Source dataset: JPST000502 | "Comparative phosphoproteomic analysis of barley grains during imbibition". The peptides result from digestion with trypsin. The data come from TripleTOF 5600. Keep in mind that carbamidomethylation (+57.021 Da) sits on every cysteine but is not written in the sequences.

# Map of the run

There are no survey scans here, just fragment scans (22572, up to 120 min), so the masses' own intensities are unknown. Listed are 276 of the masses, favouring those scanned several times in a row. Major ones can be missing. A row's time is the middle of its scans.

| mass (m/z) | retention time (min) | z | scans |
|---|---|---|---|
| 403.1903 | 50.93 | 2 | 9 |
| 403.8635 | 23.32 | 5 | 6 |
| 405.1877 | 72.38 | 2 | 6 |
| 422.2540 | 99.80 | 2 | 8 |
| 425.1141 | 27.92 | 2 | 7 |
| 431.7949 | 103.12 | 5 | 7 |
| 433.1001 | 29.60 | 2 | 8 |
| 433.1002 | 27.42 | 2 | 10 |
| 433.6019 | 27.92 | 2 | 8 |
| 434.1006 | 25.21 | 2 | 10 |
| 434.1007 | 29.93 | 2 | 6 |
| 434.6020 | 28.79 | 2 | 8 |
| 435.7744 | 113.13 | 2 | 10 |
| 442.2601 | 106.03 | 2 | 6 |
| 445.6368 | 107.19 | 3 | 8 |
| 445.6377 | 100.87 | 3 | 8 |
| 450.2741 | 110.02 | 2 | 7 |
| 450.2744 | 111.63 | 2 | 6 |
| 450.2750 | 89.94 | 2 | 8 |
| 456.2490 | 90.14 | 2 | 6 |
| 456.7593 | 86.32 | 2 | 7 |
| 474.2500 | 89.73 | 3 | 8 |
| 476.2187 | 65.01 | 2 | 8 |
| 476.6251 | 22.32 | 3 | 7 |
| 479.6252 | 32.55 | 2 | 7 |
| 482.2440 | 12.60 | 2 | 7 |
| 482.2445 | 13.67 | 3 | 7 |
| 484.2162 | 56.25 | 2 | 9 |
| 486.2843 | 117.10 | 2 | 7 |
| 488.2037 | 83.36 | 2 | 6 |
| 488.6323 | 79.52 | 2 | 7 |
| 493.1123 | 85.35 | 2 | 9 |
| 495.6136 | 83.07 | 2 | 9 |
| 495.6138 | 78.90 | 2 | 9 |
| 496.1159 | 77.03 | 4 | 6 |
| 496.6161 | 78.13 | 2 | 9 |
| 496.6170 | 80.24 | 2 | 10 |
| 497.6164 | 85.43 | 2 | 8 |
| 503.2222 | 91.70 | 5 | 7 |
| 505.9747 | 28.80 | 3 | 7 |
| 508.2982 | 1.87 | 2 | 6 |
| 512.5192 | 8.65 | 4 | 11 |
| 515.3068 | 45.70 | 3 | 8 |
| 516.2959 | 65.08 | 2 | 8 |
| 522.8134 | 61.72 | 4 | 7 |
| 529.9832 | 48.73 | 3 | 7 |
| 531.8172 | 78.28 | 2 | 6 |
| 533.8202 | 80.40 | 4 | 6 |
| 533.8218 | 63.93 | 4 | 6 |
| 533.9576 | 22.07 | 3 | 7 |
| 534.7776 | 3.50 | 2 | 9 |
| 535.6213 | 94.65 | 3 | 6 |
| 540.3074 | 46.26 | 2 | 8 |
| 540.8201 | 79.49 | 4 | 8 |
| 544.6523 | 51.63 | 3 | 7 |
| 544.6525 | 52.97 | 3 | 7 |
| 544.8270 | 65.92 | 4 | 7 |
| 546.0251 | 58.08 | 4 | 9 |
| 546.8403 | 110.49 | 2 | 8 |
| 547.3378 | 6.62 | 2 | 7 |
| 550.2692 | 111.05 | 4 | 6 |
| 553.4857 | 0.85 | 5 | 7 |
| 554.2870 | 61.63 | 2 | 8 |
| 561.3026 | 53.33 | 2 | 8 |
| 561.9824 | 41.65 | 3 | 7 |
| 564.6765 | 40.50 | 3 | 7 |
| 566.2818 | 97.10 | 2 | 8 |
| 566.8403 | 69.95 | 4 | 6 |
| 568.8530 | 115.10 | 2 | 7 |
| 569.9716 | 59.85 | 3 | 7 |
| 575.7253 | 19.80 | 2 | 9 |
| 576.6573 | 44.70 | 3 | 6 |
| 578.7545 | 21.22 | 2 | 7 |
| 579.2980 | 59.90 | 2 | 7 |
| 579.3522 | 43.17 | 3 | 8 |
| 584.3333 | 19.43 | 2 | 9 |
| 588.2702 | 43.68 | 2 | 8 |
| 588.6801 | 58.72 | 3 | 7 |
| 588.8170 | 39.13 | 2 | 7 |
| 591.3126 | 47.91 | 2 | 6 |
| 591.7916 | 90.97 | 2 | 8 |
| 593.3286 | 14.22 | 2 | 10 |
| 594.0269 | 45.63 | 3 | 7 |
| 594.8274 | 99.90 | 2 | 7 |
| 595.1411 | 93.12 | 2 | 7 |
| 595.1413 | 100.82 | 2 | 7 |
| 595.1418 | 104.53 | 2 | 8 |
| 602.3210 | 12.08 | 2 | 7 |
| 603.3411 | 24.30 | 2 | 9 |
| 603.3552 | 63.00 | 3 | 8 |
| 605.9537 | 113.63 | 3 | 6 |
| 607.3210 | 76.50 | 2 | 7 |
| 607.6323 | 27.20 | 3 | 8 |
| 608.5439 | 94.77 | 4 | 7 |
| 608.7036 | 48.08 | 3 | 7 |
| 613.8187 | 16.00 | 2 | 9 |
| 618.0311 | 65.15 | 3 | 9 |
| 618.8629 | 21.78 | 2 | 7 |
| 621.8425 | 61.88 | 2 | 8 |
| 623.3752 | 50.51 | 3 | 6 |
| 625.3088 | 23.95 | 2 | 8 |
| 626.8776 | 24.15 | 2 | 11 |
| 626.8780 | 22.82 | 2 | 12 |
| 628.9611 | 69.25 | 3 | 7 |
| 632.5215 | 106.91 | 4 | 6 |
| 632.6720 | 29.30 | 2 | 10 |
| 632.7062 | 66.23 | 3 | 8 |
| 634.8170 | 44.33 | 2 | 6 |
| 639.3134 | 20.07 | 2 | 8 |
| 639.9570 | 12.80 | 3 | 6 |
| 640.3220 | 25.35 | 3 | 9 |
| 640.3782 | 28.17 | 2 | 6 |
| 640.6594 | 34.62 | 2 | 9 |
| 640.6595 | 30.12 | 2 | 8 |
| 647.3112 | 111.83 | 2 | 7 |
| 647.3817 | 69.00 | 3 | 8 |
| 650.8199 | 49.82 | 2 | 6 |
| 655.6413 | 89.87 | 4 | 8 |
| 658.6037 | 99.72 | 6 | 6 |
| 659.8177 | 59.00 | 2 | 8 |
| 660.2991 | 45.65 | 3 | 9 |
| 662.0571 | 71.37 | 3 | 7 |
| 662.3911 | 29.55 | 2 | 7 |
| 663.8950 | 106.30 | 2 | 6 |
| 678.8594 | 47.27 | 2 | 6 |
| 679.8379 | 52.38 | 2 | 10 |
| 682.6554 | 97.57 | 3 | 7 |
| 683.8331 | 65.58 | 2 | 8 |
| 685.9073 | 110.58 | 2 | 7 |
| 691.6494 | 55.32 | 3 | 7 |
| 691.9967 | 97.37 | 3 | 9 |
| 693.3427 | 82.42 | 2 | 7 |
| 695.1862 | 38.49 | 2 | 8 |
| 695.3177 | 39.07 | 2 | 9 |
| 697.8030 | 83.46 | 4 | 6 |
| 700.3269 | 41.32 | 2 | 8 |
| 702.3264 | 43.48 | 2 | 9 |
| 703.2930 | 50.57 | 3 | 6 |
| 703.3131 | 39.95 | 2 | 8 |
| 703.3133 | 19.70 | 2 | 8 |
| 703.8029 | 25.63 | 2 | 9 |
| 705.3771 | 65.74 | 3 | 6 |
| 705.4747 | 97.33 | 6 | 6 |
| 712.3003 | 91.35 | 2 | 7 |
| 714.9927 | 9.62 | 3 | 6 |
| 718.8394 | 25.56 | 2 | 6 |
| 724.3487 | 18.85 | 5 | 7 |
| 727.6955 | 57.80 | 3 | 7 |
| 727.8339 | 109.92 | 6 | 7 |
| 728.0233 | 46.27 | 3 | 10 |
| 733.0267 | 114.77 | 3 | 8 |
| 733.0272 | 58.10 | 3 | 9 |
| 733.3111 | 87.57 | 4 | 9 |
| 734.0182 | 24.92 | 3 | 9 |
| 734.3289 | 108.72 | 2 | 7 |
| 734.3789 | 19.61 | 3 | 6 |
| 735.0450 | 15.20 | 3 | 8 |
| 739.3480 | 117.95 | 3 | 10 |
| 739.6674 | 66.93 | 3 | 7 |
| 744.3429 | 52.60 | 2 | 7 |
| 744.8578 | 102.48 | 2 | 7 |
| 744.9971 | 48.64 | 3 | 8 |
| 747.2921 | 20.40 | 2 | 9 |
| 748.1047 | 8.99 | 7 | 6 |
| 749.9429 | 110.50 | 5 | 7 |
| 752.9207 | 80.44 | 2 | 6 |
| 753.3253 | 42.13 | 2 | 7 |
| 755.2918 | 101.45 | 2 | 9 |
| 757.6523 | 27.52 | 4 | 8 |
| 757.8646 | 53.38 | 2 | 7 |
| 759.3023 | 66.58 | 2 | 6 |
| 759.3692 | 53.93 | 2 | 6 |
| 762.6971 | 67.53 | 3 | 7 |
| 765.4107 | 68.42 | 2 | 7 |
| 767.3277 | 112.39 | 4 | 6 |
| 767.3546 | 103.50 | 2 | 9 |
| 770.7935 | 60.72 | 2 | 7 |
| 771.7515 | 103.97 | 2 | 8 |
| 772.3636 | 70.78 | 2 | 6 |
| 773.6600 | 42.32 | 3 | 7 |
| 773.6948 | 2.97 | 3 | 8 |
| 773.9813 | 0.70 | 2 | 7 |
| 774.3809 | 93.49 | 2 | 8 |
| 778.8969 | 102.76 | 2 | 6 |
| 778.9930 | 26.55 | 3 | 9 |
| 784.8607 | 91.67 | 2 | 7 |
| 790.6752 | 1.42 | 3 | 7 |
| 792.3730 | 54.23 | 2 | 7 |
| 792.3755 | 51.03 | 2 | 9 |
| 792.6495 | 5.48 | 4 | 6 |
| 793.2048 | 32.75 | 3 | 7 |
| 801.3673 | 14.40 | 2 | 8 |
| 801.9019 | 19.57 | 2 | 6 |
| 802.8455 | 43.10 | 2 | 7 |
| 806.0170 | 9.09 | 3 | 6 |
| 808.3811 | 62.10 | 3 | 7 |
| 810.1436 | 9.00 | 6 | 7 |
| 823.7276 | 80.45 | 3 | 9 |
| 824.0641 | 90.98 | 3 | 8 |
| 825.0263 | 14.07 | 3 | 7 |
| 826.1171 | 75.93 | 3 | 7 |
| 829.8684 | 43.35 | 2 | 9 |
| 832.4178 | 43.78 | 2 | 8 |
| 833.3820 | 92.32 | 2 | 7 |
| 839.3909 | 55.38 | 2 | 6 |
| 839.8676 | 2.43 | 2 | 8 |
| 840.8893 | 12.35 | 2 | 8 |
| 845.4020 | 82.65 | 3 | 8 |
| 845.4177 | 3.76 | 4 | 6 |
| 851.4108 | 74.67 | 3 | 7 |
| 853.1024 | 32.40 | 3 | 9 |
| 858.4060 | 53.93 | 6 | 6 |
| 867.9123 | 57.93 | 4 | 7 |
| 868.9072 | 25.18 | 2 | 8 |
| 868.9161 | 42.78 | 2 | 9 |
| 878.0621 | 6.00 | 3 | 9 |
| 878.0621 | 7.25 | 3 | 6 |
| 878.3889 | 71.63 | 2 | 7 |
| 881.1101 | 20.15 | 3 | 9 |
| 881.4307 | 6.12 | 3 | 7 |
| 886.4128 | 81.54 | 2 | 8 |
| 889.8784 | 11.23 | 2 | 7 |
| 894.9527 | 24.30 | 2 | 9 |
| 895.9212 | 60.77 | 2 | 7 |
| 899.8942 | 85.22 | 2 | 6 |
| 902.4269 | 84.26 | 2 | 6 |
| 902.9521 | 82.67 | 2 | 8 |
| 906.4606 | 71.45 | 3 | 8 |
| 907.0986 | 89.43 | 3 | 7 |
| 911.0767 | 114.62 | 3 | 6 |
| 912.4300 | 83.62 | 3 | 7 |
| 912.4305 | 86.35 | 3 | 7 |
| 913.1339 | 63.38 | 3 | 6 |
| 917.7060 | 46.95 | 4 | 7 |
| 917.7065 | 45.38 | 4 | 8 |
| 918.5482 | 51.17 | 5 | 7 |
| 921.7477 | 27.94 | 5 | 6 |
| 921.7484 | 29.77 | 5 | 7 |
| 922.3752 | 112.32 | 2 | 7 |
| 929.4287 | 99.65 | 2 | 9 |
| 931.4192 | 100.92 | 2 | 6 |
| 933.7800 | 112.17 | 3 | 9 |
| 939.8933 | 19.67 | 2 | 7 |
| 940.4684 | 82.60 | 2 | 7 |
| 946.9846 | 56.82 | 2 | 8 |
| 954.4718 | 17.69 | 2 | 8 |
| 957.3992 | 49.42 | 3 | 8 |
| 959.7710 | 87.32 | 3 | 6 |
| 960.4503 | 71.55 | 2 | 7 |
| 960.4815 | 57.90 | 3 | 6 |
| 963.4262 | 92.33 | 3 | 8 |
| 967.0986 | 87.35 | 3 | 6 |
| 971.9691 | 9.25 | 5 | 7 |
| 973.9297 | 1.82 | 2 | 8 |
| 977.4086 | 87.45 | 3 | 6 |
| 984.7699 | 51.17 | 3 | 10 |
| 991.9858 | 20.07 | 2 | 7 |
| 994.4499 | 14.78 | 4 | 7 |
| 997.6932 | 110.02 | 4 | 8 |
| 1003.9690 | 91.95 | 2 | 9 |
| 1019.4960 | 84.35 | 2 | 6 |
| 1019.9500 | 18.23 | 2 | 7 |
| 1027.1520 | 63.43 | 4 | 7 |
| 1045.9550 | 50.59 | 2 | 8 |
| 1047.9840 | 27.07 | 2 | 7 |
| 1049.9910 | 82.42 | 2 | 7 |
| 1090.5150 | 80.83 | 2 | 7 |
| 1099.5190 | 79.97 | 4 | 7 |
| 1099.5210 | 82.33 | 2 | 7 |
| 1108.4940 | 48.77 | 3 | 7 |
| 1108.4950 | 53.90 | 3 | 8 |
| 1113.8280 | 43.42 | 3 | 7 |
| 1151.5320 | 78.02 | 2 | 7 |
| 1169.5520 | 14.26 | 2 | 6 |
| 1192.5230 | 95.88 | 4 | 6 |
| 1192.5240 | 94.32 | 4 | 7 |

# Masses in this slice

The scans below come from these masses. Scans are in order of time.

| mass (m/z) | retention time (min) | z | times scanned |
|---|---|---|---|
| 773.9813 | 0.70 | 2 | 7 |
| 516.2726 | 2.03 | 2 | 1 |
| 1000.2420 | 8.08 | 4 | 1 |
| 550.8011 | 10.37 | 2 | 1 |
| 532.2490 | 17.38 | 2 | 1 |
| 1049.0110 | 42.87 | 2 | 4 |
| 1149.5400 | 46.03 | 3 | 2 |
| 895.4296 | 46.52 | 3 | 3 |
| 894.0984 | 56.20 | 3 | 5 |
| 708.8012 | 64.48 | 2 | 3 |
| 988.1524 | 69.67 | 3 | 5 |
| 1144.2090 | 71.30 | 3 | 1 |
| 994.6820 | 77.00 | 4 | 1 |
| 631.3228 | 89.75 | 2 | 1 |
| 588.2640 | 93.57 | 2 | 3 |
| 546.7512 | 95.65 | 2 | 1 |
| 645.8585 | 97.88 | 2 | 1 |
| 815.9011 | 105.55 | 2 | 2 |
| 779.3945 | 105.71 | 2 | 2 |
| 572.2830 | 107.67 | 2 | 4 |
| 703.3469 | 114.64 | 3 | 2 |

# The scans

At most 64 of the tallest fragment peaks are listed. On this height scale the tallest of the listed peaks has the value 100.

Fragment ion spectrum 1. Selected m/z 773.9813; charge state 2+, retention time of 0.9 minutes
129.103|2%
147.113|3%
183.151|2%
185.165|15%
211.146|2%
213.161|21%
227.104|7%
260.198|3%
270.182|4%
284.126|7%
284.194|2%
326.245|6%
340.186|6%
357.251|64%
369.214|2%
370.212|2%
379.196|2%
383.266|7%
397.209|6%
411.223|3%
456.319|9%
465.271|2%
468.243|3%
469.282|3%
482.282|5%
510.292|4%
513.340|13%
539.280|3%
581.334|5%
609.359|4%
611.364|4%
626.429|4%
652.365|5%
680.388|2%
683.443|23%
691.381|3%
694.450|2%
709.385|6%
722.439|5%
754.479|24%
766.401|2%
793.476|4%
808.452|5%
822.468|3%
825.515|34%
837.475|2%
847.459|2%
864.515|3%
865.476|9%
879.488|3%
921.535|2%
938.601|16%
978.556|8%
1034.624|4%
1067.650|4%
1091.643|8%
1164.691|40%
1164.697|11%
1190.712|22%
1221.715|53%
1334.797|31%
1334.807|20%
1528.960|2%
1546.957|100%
Candidates:
  VILGPELAAGLGVPLK [confident, 99%]
Peak labels:
  1546.957 prec
  357.251 y3
  1221.715 y13
  825.515 y9
  754.479 y8
  683.443 y7
  1190.712 b13
  213.161 b2
  1334.807 y14
  938.601 y10
  185.165 a2
  513.340 y5
  1164.697 y12
  456.319 y4
  1091.643 b12
  284.126 GPE internal
  227.104 PE internal
  383.266 b4
  397.209 LGPE internal
  326.245 b3
  340.186 PEL internal
  722.439 b7
  626.429 y6
  1067.650 y11
  270.182 LGV internal
  793.476 b8
  611.364 y13++
  1034.624 b11
  609.359 b6
  864.515 b9
  147.113 y1
  411.223 PELA internal
  539.280 PELAAG internal
  260.198 y2
  284.194 ILG internal
  921.535 b10
  211.146 PL internal
  183.151 PL-CO internal
  694.450 a7
  129.103 y1-H2O

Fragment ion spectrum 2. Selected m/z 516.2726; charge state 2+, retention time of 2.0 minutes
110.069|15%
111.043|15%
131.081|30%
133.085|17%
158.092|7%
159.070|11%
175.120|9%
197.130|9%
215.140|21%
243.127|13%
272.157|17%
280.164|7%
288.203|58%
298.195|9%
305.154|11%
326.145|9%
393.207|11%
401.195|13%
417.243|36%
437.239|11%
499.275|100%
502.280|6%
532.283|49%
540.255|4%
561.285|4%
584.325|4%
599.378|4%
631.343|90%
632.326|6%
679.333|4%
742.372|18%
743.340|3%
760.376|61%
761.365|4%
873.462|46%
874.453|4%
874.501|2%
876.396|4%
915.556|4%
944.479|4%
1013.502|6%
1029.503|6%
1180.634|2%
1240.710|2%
Candidates:
  SALEVDEIR [confident, 99%]
Peak labels:
  631.343 y5
  760.376 y6
  288.203 y2
  532.283 y4
  873.462 y7
  417.243 y3
  131.081 a2
  742.372 y6-H2O
  272.157 b3
  401.195 b4
  437.239 y7++
  175.120 y1
  158.092 y1-NH3

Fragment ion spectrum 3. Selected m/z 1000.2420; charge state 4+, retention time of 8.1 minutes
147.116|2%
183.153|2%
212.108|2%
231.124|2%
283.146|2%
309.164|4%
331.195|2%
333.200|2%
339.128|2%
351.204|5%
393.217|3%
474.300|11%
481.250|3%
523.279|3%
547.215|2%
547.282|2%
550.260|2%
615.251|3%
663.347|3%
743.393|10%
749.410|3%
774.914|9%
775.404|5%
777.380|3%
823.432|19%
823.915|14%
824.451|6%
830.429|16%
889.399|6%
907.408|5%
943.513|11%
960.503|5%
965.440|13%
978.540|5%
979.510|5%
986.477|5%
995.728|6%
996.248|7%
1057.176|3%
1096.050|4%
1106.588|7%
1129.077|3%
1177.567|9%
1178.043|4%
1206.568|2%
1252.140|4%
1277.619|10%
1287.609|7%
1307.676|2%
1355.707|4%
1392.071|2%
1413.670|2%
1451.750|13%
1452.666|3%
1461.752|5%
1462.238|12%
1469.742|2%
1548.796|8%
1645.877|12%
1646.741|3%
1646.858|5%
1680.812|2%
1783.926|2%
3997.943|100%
Candidates:
  LPAS[+79.9663]PSGATTIPNPISSHPYFHPPPTFYISPGDVSLR [leaning, 80%]
Peak labels:
  3997.943 prec
  823.432 y15++
  830.429 y8
  1451.750 y13
  1645.877 y15
  474.300 y4
  943.513 y9
  743.393 y7
  774.914 y14++
  1548.796 y14
  1287.609 b13
  1106.588 y10
  995.728 prec-H2O++++
  978.540 b11-H3PO4
  351.204 b4-H3PO4
  1461.752 y26++
  615.251 b6-H2O
  663.347 b8-H3PO4
  1307.676 y23++
  183.153 a2

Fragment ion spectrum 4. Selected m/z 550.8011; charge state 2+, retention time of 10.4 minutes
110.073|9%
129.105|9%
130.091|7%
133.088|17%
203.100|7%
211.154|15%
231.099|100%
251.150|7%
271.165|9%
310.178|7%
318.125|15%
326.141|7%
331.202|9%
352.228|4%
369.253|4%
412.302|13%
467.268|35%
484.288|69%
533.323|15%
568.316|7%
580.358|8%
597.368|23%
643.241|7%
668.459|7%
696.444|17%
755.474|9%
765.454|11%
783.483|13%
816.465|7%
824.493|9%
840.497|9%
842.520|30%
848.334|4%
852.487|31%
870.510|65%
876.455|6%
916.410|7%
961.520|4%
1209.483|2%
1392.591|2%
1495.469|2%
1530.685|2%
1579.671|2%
Candidates:
  RVIDLVSSPD [confident, 99%]
Peak labels:
  231.099 y2
  484.288 b4
  870.510 b8
  467.268 b4-NH3
  852.487 b8-H2O
  842.520 a8
  597.368 b5
  696.444 b6
  318.125 y3
  783.483 b7
  765.454 b7-H2O
  580.358 b5-NH3
  352.228 b3-NH3

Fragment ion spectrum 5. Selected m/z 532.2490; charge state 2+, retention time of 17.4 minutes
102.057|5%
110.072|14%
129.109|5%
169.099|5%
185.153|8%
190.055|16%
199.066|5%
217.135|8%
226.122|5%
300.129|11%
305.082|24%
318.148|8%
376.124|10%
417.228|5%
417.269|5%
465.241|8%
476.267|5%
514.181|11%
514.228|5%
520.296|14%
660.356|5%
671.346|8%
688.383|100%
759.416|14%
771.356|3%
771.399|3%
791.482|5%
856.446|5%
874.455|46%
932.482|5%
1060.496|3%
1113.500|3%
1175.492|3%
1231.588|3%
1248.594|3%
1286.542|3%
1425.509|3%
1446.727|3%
Candidates:
  [+42.0106]-M[+15.9949]DAPAMLTR [fairly confident, 95%]
Peak labels:
  688.383 y6
  874.455 y8
  305.082 b2
  190.055 b1
  520.296 y4
  759.416 y7
  376.124 b3
  671.346 y6-NH3
  169.099 AP internal
  856.446 y8-H2O

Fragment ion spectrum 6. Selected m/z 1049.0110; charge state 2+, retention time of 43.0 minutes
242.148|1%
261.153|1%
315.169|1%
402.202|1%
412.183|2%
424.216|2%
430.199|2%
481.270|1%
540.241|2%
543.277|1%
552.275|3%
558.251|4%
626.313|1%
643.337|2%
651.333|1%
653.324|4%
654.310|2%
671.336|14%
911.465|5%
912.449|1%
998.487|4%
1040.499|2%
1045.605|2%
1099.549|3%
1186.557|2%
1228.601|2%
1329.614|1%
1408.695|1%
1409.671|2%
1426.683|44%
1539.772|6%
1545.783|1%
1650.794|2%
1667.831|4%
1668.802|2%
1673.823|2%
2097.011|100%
Candidates:
  AGDSVQLPTETSPYVQYNK [confident, 99%]
Peak labels:
  2097.011 prec
  1426.683 y12
  671.336 b7
  1539.772 y13
  911.465 y7
  558.251 b6
  998.487 b10
  653.324 b7-H2O
  1667.831 y14
  552.275 y4
  1099.549 y9
  424.216 y3
  430.199 b5
  1650.794 y14-NH3
  654.310 b7-NH3
  1409.671 y12-NH3
  1040.499 prec-NH3++
  1228.601 y10
  540.241 b6-H2O
  643.337 a7
  1673.823 b16
  412.183 b5-H2O
  1186.557 b12
  1329.614 y11
  1408.695 y12-H2O
  261.153 y2
  651.333 y5
  402.202 a5
  242.148 QL internal

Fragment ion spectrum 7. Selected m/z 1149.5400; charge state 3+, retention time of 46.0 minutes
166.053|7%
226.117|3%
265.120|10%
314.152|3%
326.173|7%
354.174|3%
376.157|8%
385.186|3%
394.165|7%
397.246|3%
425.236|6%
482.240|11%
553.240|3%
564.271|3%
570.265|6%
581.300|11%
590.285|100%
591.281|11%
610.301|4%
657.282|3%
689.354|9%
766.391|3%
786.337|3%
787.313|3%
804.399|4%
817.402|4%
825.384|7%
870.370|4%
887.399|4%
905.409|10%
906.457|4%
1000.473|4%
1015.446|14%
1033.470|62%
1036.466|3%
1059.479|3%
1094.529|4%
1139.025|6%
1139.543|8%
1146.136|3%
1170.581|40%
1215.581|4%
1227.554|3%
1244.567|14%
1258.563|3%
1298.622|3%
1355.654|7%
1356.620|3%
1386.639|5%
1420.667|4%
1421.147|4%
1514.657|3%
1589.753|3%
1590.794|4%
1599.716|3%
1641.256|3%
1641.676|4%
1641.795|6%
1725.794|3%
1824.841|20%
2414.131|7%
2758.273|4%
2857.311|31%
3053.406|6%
Candidates:
  QQQGQSFTQPQQQQSQSFGQPQQQVPVEVM[+15.9949] [confident, 99%]
Peak labels:
  590.285 y5
  1033.470 b9
  1170.581 y10
  2857.311 b25
  1015.446 b9-H2O
  581.300 PQQQV internal
  905.409 b8
  265.120 y2
  689.354 y6
  376.157 y3-H2O
  1355.654 y12
  394.165 y3
  166.053 y1
  326.173 PVE internal
  2414.131 y21
  425.236 VPVE internal
  570.265 b5
  3053.406 b27
  1386.639 b12
  887.399 b8-H2O
  2758.273 b24
  817.402 y7
  226.117 QP internal
  385.186 b3
  553.240 b5-NH3
  1589.753 y14
  1258.563 b11
  1298.622 y11
  354.174 QPQ internal

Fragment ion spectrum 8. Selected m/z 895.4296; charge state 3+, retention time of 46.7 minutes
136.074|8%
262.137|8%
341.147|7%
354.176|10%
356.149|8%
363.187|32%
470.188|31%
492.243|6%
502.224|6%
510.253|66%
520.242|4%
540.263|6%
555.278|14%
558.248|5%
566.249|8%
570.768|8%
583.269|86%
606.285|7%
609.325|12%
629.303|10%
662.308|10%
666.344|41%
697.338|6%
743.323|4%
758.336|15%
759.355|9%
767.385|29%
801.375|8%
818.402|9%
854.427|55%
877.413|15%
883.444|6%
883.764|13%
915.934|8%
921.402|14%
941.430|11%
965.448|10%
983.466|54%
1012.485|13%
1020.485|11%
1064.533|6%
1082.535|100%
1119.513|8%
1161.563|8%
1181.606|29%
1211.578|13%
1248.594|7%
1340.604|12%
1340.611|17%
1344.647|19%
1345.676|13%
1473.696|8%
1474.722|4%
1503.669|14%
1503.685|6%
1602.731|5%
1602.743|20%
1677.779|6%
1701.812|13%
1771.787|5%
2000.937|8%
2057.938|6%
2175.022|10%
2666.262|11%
Candidates:
  NPEEIPW[+3.9949]AAAGAEYVVESTGVFTDK [fairly confident, 85%]
Peak labels:
  1082.535 y10
  583.269 b5
  510.253 y4
  854.427 y8
  983.466 y9
  666.344 y6
  363.187 y3
  470.188 b4
  1181.606 y11
  767.385 y7
  1602.743 b15
  1344.647 y12
  1340.611 b13
  1503.669 b14
  555.278 a5
  1012.485 b9
  1701.812 b16
  1211.578 b12
  609.325 y5
  941.430 b8
  2175.022 b21
  662.308 b6-H2O
  965.448 y9-H2O
  1473.696 y13
  2000.937 b19-H2O
  136.074 imm(Y)
  262.137 y2
  566.249 b5-NH3
  801.375 y15++
  341.147 b3
  492.243 y9++
  1064.533 y10-H2O
  2057.938 b20-H2O

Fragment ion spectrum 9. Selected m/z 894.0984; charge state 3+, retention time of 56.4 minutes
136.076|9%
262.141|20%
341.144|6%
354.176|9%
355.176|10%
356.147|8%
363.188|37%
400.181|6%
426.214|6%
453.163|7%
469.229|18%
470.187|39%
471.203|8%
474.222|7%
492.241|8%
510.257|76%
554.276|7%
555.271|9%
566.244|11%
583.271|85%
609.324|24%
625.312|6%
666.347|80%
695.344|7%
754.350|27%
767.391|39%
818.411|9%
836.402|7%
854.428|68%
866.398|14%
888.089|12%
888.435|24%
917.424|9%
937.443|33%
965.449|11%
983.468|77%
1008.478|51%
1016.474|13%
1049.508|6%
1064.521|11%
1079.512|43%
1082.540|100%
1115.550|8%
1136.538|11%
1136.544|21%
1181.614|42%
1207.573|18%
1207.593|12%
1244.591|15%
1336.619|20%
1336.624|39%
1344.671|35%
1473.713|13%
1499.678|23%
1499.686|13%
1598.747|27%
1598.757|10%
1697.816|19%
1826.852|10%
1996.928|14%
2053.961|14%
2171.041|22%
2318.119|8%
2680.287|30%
Against scan 8, this peptide measures about 3.99 Da lighter. Shared peaks include scan 8's y7, y8, y9, y9++, y10, y11, y12 and y13. Shifted by that mass: scan 8's b8 to 937.443, b9 to 1008.478, b12 to 1207.573, b13 to 1336.619, b14 to 1499.678.
Candidates:
  NPEEIPWAAAGAEYVVESTGVFTDK [confident, 98%]
Peak labels:
  1082.540 y10
  583.271 b5
  666.347 y6
  983.468 y9
  510.257 y4
  854.428 y8
  1008.478 b9
  1079.512 b10
  1181.614 y11
  767.391 y7
  470.187 b4
  363.188 y3
  1344.671 y12
  937.443 b8
  2680.287 prec
  1598.747 b15
  609.324 y5
  1499.678 b14
  2171.041 b21
  262.141 y2
  1336.619 b13
  1697.816 b16
  1207.573 b12
  469.229 PEEI internal
  1996.928 b19-H2O
  2053.961 b20-H2O
  866.398 b7
  1473.713 y13
  888.089 prec-H2O+++
  965.449 y9-H2O
  1136.538 b11
  566.244 b5-NH3
  1064.521 y10-H2O
  1826.852 b17
  355.176 PWA internal
  136.076 imm(Y)
  2318.119 b22
  492.241 y9++
  356.147 PEE internal
  453.163 b4-NH3
  554.276 PWAAAG internal
  426.214 PWAA internal
  341.144 b3
  1049.508 y20++

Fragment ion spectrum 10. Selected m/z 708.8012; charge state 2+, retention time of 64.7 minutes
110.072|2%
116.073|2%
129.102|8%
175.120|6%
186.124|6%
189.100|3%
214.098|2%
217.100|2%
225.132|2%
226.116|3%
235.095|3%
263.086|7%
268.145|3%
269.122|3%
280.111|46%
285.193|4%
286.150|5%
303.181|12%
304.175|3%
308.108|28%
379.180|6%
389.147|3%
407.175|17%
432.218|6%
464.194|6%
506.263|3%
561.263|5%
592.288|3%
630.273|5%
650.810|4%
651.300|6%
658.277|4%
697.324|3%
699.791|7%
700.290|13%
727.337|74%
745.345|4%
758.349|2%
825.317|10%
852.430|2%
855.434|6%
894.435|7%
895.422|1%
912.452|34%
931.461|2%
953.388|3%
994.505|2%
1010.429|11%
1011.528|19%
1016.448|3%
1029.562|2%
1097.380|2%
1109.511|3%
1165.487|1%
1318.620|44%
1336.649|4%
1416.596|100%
Candidates:
  CFVGKPS[+79.9663]EEQR [confident, 99%]
Peak labels:
  1416.596 prec
  727.337 y6-H3PO4
  280.111 a2
  912.452 y8-H3PO4
  308.108 b2
  1011.528 y9-H3PO4
  407.175 b3
  700.290 prec-NH3++
  303.181 y2
  1010.429 y8
  825.317 y6
  699.791 prec-H2O++
  175.120 y1
  379.180 a3
  432.218 y3
  464.194 b4
  186.124 GK internal
  855.434 y7-H3PO4
  630.273 y5-H3PO4
  561.263 y4
  286.150 y2-NH3
  285.193 VGK internal
  1016.448 b9-H3PO4
  1109.511 y9
  592.288 b5
  506.263 y9-H3PO4++
  1097.380 b9-NH3

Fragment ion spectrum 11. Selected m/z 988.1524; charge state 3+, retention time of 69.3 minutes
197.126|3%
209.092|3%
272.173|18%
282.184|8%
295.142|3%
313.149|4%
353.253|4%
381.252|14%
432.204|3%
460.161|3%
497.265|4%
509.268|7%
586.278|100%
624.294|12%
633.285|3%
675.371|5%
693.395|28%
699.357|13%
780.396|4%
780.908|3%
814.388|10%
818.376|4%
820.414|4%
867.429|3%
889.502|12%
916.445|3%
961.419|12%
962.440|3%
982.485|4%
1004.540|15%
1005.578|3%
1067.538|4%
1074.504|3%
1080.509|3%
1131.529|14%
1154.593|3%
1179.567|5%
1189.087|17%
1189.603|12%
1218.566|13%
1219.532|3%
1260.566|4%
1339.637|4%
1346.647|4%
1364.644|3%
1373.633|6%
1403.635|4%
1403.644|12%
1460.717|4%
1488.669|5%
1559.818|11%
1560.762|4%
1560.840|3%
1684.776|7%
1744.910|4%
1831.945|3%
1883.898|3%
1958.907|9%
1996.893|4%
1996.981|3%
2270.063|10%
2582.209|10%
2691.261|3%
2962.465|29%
Candidates:
  ALPVPSQPVDPSTGNVGQSGLM[+15.9949]DLPGCPR [confident, 99%]
Peak labels:
  586.278 y5
  2962.465 prec
  693.395 b7
  272.173 y2
  1004.540 b10
  381.252 b4
  1131.529 y10
  699.357 y6
  1218.566 y11
  1403.644 y13
  961.419 y8
  889.502 b9
  1559.818 b16
  2582.209 y25
  2270.063 y22
  814.388 y7
  1958.907 y19
  282.184 b3
  675.371 b7-H2O
  1744.910 b18
  353.253 a4
  982.485 prec-NH3+++
  313.149 PSQ internal
  1460.717 b15
  1067.538 y10-CH4SO
  295.142 PSQ-H2O internal
  1074.504 y9
  2691.261 b27
  1831.945 b19
  432.204 y3

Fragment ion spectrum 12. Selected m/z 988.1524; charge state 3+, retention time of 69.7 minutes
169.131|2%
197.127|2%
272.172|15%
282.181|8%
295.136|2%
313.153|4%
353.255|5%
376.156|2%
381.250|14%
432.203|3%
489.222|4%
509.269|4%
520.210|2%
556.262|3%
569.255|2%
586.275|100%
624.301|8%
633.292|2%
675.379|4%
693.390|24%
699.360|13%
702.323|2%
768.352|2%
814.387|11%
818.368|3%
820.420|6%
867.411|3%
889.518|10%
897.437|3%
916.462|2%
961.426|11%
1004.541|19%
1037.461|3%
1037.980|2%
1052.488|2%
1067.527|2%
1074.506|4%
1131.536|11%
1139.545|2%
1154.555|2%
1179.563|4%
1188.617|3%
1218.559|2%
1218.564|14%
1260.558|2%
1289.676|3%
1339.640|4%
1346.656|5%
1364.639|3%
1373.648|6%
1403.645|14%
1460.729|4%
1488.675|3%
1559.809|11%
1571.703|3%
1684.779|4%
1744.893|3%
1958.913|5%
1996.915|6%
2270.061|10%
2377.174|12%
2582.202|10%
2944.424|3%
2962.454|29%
The same precursor as scan 11 and at about the same time. Shared peaks include scan 11's y8, y9, y10, y11, y13, y19, y22 and y25.
Candidates:
  ALPVPSQPVDPSTGNVGQSGLM[+15.9949]DLPGCPR [confident, 99%]
Peak labels:
  586.275 y5
  2962.454 prec
  693.390 b7
  1004.541 b10
  272.172 y2
  1403.645 y13
  381.250 b4
  699.360 y6
  2377.174 b24
  1131.536 y10
  961.426 y8
  814.387 y7
  1559.809 b16
  2270.061 y22
  2582.202 y25
  889.518 b9
  624.301 PSQPVD internal
  282.181 b3
  1958.913 y19
  353.255 a4
  675.379 b7-H2O
  509.269 PVPSQ internal
  313.153 PSQ internal
  1460.729 b15
  1074.506 y9
  489.222 y4
  1339.640 y13-CH4SO
  1744.893 b18
  1289.676 b13
  1188.617 b12
  432.203 y3
  1037.461 y20++
  197.127 PV internal
  376.156 LM[+15.9949]D internal
  569.255 y5-NH3
  702.323 y13++
  1067.527 y10-CH4SO
  1218.559 y11

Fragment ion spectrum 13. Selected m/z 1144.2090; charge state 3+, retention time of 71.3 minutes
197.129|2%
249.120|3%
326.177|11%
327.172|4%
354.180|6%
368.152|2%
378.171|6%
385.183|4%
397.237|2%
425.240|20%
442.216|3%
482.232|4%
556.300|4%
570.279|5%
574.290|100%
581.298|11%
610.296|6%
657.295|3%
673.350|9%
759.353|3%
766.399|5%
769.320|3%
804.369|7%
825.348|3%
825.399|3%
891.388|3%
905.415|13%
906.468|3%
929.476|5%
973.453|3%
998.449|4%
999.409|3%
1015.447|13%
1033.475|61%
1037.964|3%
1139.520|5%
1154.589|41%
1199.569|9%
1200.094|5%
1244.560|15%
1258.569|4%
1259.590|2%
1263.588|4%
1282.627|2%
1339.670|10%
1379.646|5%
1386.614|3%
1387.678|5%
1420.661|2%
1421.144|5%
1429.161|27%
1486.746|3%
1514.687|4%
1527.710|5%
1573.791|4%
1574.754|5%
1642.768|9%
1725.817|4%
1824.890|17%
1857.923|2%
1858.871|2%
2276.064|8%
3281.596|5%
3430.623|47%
Relative to scan 7, this peptide measures about 15.99 Da lighter. The peaks in common include scan 7's b3, b8, b9, b11 and b12. Shifted by that mass: that scan's y3 to 378.171, y5 to 574.290, y6 to 673.350, y10 to 1154.589, y11 to 1282.627.
Candidates:
  QQQGQSFTQPQQQQSQSFGQPQQQVPVEVM [confident, 99%]
Peak labels:
  574.290 y5
  1033.475 b9
  3430.623 prec
  1154.589 y10
  425.240 VPVE internal
  1015.447 b9-H2O
  905.415 b8
  1339.670 y12
  673.350 y6
  1642.768 b14
  804.369 b7
  610.296 PQQQQ internal
  354.180 QPQ internal
  378.171 y3
  929.476 y8
  3281.596 b29
  1514.687 b13
  1258.569 b11
  1573.791 y14
  385.183 b3
  1486.746 y13
  657.295 b6
  1386.614 b12
  197.129 VP internal
  1282.627 y11
  368.152 b3-NH3

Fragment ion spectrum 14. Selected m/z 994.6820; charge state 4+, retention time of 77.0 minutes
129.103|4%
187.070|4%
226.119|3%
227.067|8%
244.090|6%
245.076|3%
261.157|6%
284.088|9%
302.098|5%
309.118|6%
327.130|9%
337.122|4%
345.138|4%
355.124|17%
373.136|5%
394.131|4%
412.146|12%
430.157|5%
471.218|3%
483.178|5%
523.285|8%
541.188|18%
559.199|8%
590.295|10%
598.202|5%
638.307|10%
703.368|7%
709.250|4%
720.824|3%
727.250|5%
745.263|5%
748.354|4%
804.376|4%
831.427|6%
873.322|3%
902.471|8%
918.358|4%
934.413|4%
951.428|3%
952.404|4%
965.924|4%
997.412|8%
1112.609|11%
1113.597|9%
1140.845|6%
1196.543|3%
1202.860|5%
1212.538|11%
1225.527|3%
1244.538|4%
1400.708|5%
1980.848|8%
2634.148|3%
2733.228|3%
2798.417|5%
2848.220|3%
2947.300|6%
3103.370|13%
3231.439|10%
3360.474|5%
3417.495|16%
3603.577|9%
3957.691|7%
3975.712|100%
Candidates:
  EDGAGEGEGAGVVDVDTKEDDFLDDDLSKDEDDYVNK [confident, 99%]
Peak labels:
  3975.712 prec
  541.188 b6-H2O
  355.124 b4-H2O
  3417.495 y31
  3103.370 y27
  412.146 b5-H2O
  1212.538 y10
  3231.439 y29
  638.307 y5
  284.088 b3-H2O
  3603.577 y33
  559.199 b6
  523.285 y4
  227.067 b2-H2O
  997.412 y8
  261.157 y2
  2947.300 y25
  244.090 DGA internal
  302.098 b3
  727.250 b8-H2O
  3360.474 y30
  373.136 b4
  430.157 b5
  745.263 b8
  187.070 GE internal
  1244.538 y35+++
  129.103 y1-H2O
  345.138 a4
  873.322 b10
  2848.220 y24
  1225.527 y34+++
  720.824 y12++
  2634.148 y22
  245.076 b2

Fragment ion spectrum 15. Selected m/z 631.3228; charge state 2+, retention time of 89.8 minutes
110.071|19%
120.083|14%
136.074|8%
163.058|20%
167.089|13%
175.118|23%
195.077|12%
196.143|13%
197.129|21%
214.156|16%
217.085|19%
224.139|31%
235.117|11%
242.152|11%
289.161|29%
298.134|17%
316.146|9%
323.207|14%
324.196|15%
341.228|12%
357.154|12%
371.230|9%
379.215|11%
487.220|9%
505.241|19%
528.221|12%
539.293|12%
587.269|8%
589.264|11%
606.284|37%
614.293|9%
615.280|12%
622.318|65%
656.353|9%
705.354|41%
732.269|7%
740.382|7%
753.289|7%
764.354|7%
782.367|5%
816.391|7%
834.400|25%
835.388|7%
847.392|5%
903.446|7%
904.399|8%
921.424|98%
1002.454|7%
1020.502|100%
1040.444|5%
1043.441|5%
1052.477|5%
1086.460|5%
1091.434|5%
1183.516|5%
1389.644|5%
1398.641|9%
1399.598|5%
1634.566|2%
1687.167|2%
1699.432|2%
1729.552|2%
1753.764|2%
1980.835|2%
Candidates:
  QLVSEVTSENR [confident, 99%]
Peak labels:
  1020.502 y9
  921.424 y8
  622.318 prec-H2O++
  705.354 y6
  606.284 y5
  224.139 b2-H2O
  289.161 y2
  834.400 y7
  175.118 y1
  505.241 y4
  214.156 a2
  324.196 b3-NH3
  323.207 b3-H2O
  242.152 b2
  589.264 y5-NH3
  487.220 y4-H2O
  656.353 b6
  904.399 y8-NH3
  740.382 b7-NH3
  816.391 y7-H2O

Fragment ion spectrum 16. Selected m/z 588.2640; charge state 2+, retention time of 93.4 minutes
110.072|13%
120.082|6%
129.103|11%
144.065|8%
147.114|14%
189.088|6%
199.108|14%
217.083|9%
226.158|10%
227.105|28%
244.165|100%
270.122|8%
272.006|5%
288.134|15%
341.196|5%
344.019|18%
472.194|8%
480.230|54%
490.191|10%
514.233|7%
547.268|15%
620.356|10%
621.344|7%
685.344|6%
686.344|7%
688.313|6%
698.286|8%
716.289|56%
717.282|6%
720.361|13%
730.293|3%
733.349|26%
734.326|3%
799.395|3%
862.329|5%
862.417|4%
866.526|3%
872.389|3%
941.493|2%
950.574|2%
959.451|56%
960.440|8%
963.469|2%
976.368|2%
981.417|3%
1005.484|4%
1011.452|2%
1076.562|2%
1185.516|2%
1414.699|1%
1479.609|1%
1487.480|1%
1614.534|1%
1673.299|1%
Candidates:
  DTPEWTSDPK [confident, 99%]
Peak labels:
  244.165 y2
  716.289 PEWTSD internal
  959.451 y8
  480.230 y8++
  733.349 y6
  288.134 WT internal
  547.268 y5
  147.114 y1
  199.108 TP internal
  129.103 y1-H2O
  490.191 WTSD internal
  217.083 b2
  270.122 WT-H2O internal
  514.233 TPEW internal
  189.088 a2
  730.293 b6

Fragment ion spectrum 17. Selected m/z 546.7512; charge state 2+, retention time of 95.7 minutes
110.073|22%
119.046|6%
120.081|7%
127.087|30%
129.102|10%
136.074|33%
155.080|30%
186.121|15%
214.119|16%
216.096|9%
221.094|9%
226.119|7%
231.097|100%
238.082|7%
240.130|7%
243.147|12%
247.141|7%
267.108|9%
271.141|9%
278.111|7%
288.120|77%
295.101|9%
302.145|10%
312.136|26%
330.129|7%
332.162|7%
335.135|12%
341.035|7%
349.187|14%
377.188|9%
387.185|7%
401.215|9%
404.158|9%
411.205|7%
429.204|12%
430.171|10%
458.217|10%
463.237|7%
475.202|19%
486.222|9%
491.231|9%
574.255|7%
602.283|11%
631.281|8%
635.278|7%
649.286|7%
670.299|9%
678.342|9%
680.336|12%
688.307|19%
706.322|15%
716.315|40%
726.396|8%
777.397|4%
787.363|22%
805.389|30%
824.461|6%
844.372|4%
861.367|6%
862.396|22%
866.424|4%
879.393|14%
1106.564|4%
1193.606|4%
Candidates:
  GGVYGGGSAVGPD [confident, 99%]
Peak labels:
  231.097 y2
  288.120 y3
  716.315 y9
  136.074 imm(Y)
  805.389 b10
  787.363 b10-H2O
  862.396 b11
  688.307 b9-H2O
  214.119 b3
  706.322 b9
  186.121 a3
  349.187 a4
  879.393 y10
  335.135 YGGG internal
  602.283 y7
  458.217 y5
  491.231 b6
  377.188 b4
  221.094 YG internal
  387.185 y4
  635.278 b8
  861.367 y10-H2O
  777.397 a10

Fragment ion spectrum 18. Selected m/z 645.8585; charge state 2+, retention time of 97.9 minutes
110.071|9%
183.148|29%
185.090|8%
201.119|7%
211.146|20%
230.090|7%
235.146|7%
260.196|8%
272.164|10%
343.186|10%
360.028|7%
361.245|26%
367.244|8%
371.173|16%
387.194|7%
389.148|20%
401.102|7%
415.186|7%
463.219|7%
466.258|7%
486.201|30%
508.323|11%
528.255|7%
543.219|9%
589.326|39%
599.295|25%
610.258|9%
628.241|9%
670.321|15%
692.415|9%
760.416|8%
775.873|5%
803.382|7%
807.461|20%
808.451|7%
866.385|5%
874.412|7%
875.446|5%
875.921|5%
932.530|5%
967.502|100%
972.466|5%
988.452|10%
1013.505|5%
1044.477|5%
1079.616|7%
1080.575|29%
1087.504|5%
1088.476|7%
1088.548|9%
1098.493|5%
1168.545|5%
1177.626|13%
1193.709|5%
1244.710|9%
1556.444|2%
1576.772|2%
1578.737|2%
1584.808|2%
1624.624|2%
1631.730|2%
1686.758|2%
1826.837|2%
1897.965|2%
Candidates:
  IPICDIAFTLK [confident, 99%]
Peak labels:
  967.502 y8
  589.326 y10++
  486.201 PICD internal
  1080.575 y9
  183.148 a2
  361.245 y3
  599.295 b5
  211.146 b2
  389.148 ICD internal
  807.461 y7
  670.321 PICDIA internal
  1177.626 y10
  508.323 y4
  260.196 y2
  466.258 b4-H2O
  1013.505 b9-H2O

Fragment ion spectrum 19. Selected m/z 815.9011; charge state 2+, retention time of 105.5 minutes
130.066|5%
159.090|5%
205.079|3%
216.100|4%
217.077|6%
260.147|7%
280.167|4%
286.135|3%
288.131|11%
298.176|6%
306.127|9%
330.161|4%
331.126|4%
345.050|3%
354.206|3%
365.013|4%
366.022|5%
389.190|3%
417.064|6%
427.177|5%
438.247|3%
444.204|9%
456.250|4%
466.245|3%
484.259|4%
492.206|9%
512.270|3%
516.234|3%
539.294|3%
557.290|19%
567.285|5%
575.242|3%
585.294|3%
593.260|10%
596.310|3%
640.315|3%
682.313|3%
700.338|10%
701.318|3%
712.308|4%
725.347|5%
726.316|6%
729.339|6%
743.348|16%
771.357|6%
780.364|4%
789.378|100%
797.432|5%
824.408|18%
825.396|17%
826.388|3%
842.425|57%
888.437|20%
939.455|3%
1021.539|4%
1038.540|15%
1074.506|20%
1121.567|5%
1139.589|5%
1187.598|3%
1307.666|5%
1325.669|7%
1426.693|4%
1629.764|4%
Candidates: no confident match

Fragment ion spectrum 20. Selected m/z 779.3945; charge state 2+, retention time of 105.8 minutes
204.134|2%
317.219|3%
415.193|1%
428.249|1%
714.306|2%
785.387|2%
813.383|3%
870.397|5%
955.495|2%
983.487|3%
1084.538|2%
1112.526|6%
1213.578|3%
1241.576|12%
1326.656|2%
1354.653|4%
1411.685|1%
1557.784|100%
Candidates:
  REEGQGGVGLEEIGK [confident, 99%]
Peak labels:
  1557.784 prec
  1241.576 b12
  1112.526 b11
  870.397 b9
  1354.653 b13
  983.487 b10
  813.383 b8
  1213.578 a12
  317.219 y3
  204.134 y2
  785.387 a8
  1084.538 a11
  955.495 a10
  1326.656 a13
  714.306 b7
  415.193 b3
  1411.685 b14
  428.249 y4-H2O

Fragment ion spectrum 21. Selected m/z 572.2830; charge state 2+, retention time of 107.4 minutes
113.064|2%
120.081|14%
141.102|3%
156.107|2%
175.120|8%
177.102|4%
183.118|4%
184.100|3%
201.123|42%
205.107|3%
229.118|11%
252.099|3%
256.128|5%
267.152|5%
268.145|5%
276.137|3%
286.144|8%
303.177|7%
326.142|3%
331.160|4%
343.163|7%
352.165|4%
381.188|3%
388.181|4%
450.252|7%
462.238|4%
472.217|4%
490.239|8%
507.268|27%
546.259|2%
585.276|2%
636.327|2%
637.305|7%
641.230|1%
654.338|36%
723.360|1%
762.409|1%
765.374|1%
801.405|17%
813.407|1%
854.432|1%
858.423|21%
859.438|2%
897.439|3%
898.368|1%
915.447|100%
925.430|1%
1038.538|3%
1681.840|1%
Candidates:
  DLGGFFGFQR [confident, 99%]
Peak labels:
  915.447 y8
  201.123 a2
  654.338 y5
  507.268 y4
  858.423 y7
  801.405 y6
  120.081 imm(F)
  229.118 b2
  286.144 b3
  490.239 b5
  175.120 y1
  303.177 y2
  637.305 b6
  450.252 y3
  343.163 b4
  352.165 GFF internal
  462.238 a5
  472.217 b5-H2O
  276.137 FQ internal

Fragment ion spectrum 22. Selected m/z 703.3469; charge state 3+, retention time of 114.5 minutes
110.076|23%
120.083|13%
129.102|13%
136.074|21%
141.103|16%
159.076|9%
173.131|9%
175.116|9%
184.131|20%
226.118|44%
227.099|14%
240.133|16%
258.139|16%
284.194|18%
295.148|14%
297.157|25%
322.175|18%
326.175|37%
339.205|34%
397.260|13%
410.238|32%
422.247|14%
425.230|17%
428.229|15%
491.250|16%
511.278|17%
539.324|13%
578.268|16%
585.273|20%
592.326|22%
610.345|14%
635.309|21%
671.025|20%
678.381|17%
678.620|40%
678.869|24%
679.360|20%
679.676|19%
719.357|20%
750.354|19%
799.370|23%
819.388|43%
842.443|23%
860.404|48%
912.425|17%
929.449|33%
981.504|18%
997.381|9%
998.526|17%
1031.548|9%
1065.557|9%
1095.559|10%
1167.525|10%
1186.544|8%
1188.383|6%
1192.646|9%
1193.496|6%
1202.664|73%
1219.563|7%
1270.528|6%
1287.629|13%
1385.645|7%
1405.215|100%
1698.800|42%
Candidates:
  APQITVITEKS[+79.9663]PQGSSQEK [fairly confident, 95%]
Peak labels:
  860.404 y8
  1698.800 y15
  929.449 y9-H3PO4
  410.238 b4
  297.157 b3
  799.370 y14++
  635.309 y6
  511.278 b5
  141.103 a2
  258.139 y2-H2O
  491.250 y4
  578.268 y5
  610.345 b6
  129.102 y1-H2O
  1287.629 y12-H3PO4
  1186.544 y11-H3PO4

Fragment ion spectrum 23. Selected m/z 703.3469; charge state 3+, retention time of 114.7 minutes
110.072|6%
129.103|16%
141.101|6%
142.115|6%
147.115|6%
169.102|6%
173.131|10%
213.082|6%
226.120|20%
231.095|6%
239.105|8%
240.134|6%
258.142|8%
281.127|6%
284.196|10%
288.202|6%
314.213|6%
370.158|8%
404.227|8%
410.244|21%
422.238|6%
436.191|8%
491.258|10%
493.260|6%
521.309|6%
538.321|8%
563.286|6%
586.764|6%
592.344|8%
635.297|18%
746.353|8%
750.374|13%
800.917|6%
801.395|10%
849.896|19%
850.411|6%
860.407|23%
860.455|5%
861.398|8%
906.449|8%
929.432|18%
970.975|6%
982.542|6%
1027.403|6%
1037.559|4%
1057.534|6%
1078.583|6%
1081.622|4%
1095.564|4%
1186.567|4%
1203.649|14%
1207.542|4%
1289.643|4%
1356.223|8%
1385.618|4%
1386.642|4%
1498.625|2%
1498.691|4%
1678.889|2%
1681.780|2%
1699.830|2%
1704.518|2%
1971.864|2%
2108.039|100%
The same precursor as scan 22 and at about the same time. The peaks in common include scan 22's b4, y6 and y8.
Candidates:
  APQITVITEKS[+79.9663]PQGSSQEK [confident, 99%]
Peak labels:
  2108.039 prec
  860.407 y8
  410.244 b4
  849.896 y15++
  635.297 y6
  929.432 y9-H3PO4
  129.103 y1-H2O
  750.374 y14-H3PO4++
  258.142 y2-H2O
  592.344 b6-H2O
  906.449 y16++
  1057.534 y10-H3PO4
  141.101 a2
  147.115 y1
  281.127 y5-NH3++
  800.917 y15-H3PO4++
  1027.403 y9
  1081.622 b10
  1186.567 y11-H3PO4
  1385.618 y12
  1498.691 y13
  1681.780 y15-NH3

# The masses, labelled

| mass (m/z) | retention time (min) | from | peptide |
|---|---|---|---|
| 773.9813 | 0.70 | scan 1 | VILGPELAAGLGVPLK |
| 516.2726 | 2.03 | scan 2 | SALEVDEIR |
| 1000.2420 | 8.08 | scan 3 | LPAS[+79.9663]PSGATTIPNPISSHPYFHPPPTFYISPGDVSLR (uncertain) |
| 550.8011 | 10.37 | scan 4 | RVIDLVSSPD |
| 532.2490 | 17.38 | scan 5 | [+42.0106]-M[+15.9949]DAPAMLTR |
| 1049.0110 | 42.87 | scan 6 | AGDSVQLPTETSPYVQYNK |
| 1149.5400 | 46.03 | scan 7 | QQQGQSFTQPQQQQSQSFGQPQQQVPVEVM[+15.9949] |
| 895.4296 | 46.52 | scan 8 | NPEEIPW[+3.9949]AAAGAEYVVESTGVFTDK |
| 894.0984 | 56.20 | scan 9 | NPEEIPWAAAGAEYVVESTGVFTDK |
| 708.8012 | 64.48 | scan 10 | CFVGKPS[+79.9663]EEQR |
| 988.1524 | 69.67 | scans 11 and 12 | ALPVPSQPVDPSTGNVGQSGLM[+15.9949]DLPGCPR |
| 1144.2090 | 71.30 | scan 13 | QQQGQSFTQPQQQQSQSFGQPQQQVPVEVM |
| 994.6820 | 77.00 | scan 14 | EDGAGEGEGAGVVDVDTKEDDFLDDDLSKDEDDYVNK |
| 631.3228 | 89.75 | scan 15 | QLVSEVTSENR |
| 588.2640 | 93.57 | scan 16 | DTPEWTSDPK |
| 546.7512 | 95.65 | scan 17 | GGVYGGGSAVGPD |
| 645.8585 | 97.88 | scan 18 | IPICDIAFTLK |
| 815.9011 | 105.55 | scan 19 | unknown |
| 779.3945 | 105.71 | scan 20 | REEGQGGVGLEEIGK |
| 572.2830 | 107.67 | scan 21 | DLGGFFGFQR |
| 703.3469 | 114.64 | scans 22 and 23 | APQITVITEKS[+79.9663]PQGSSQEK |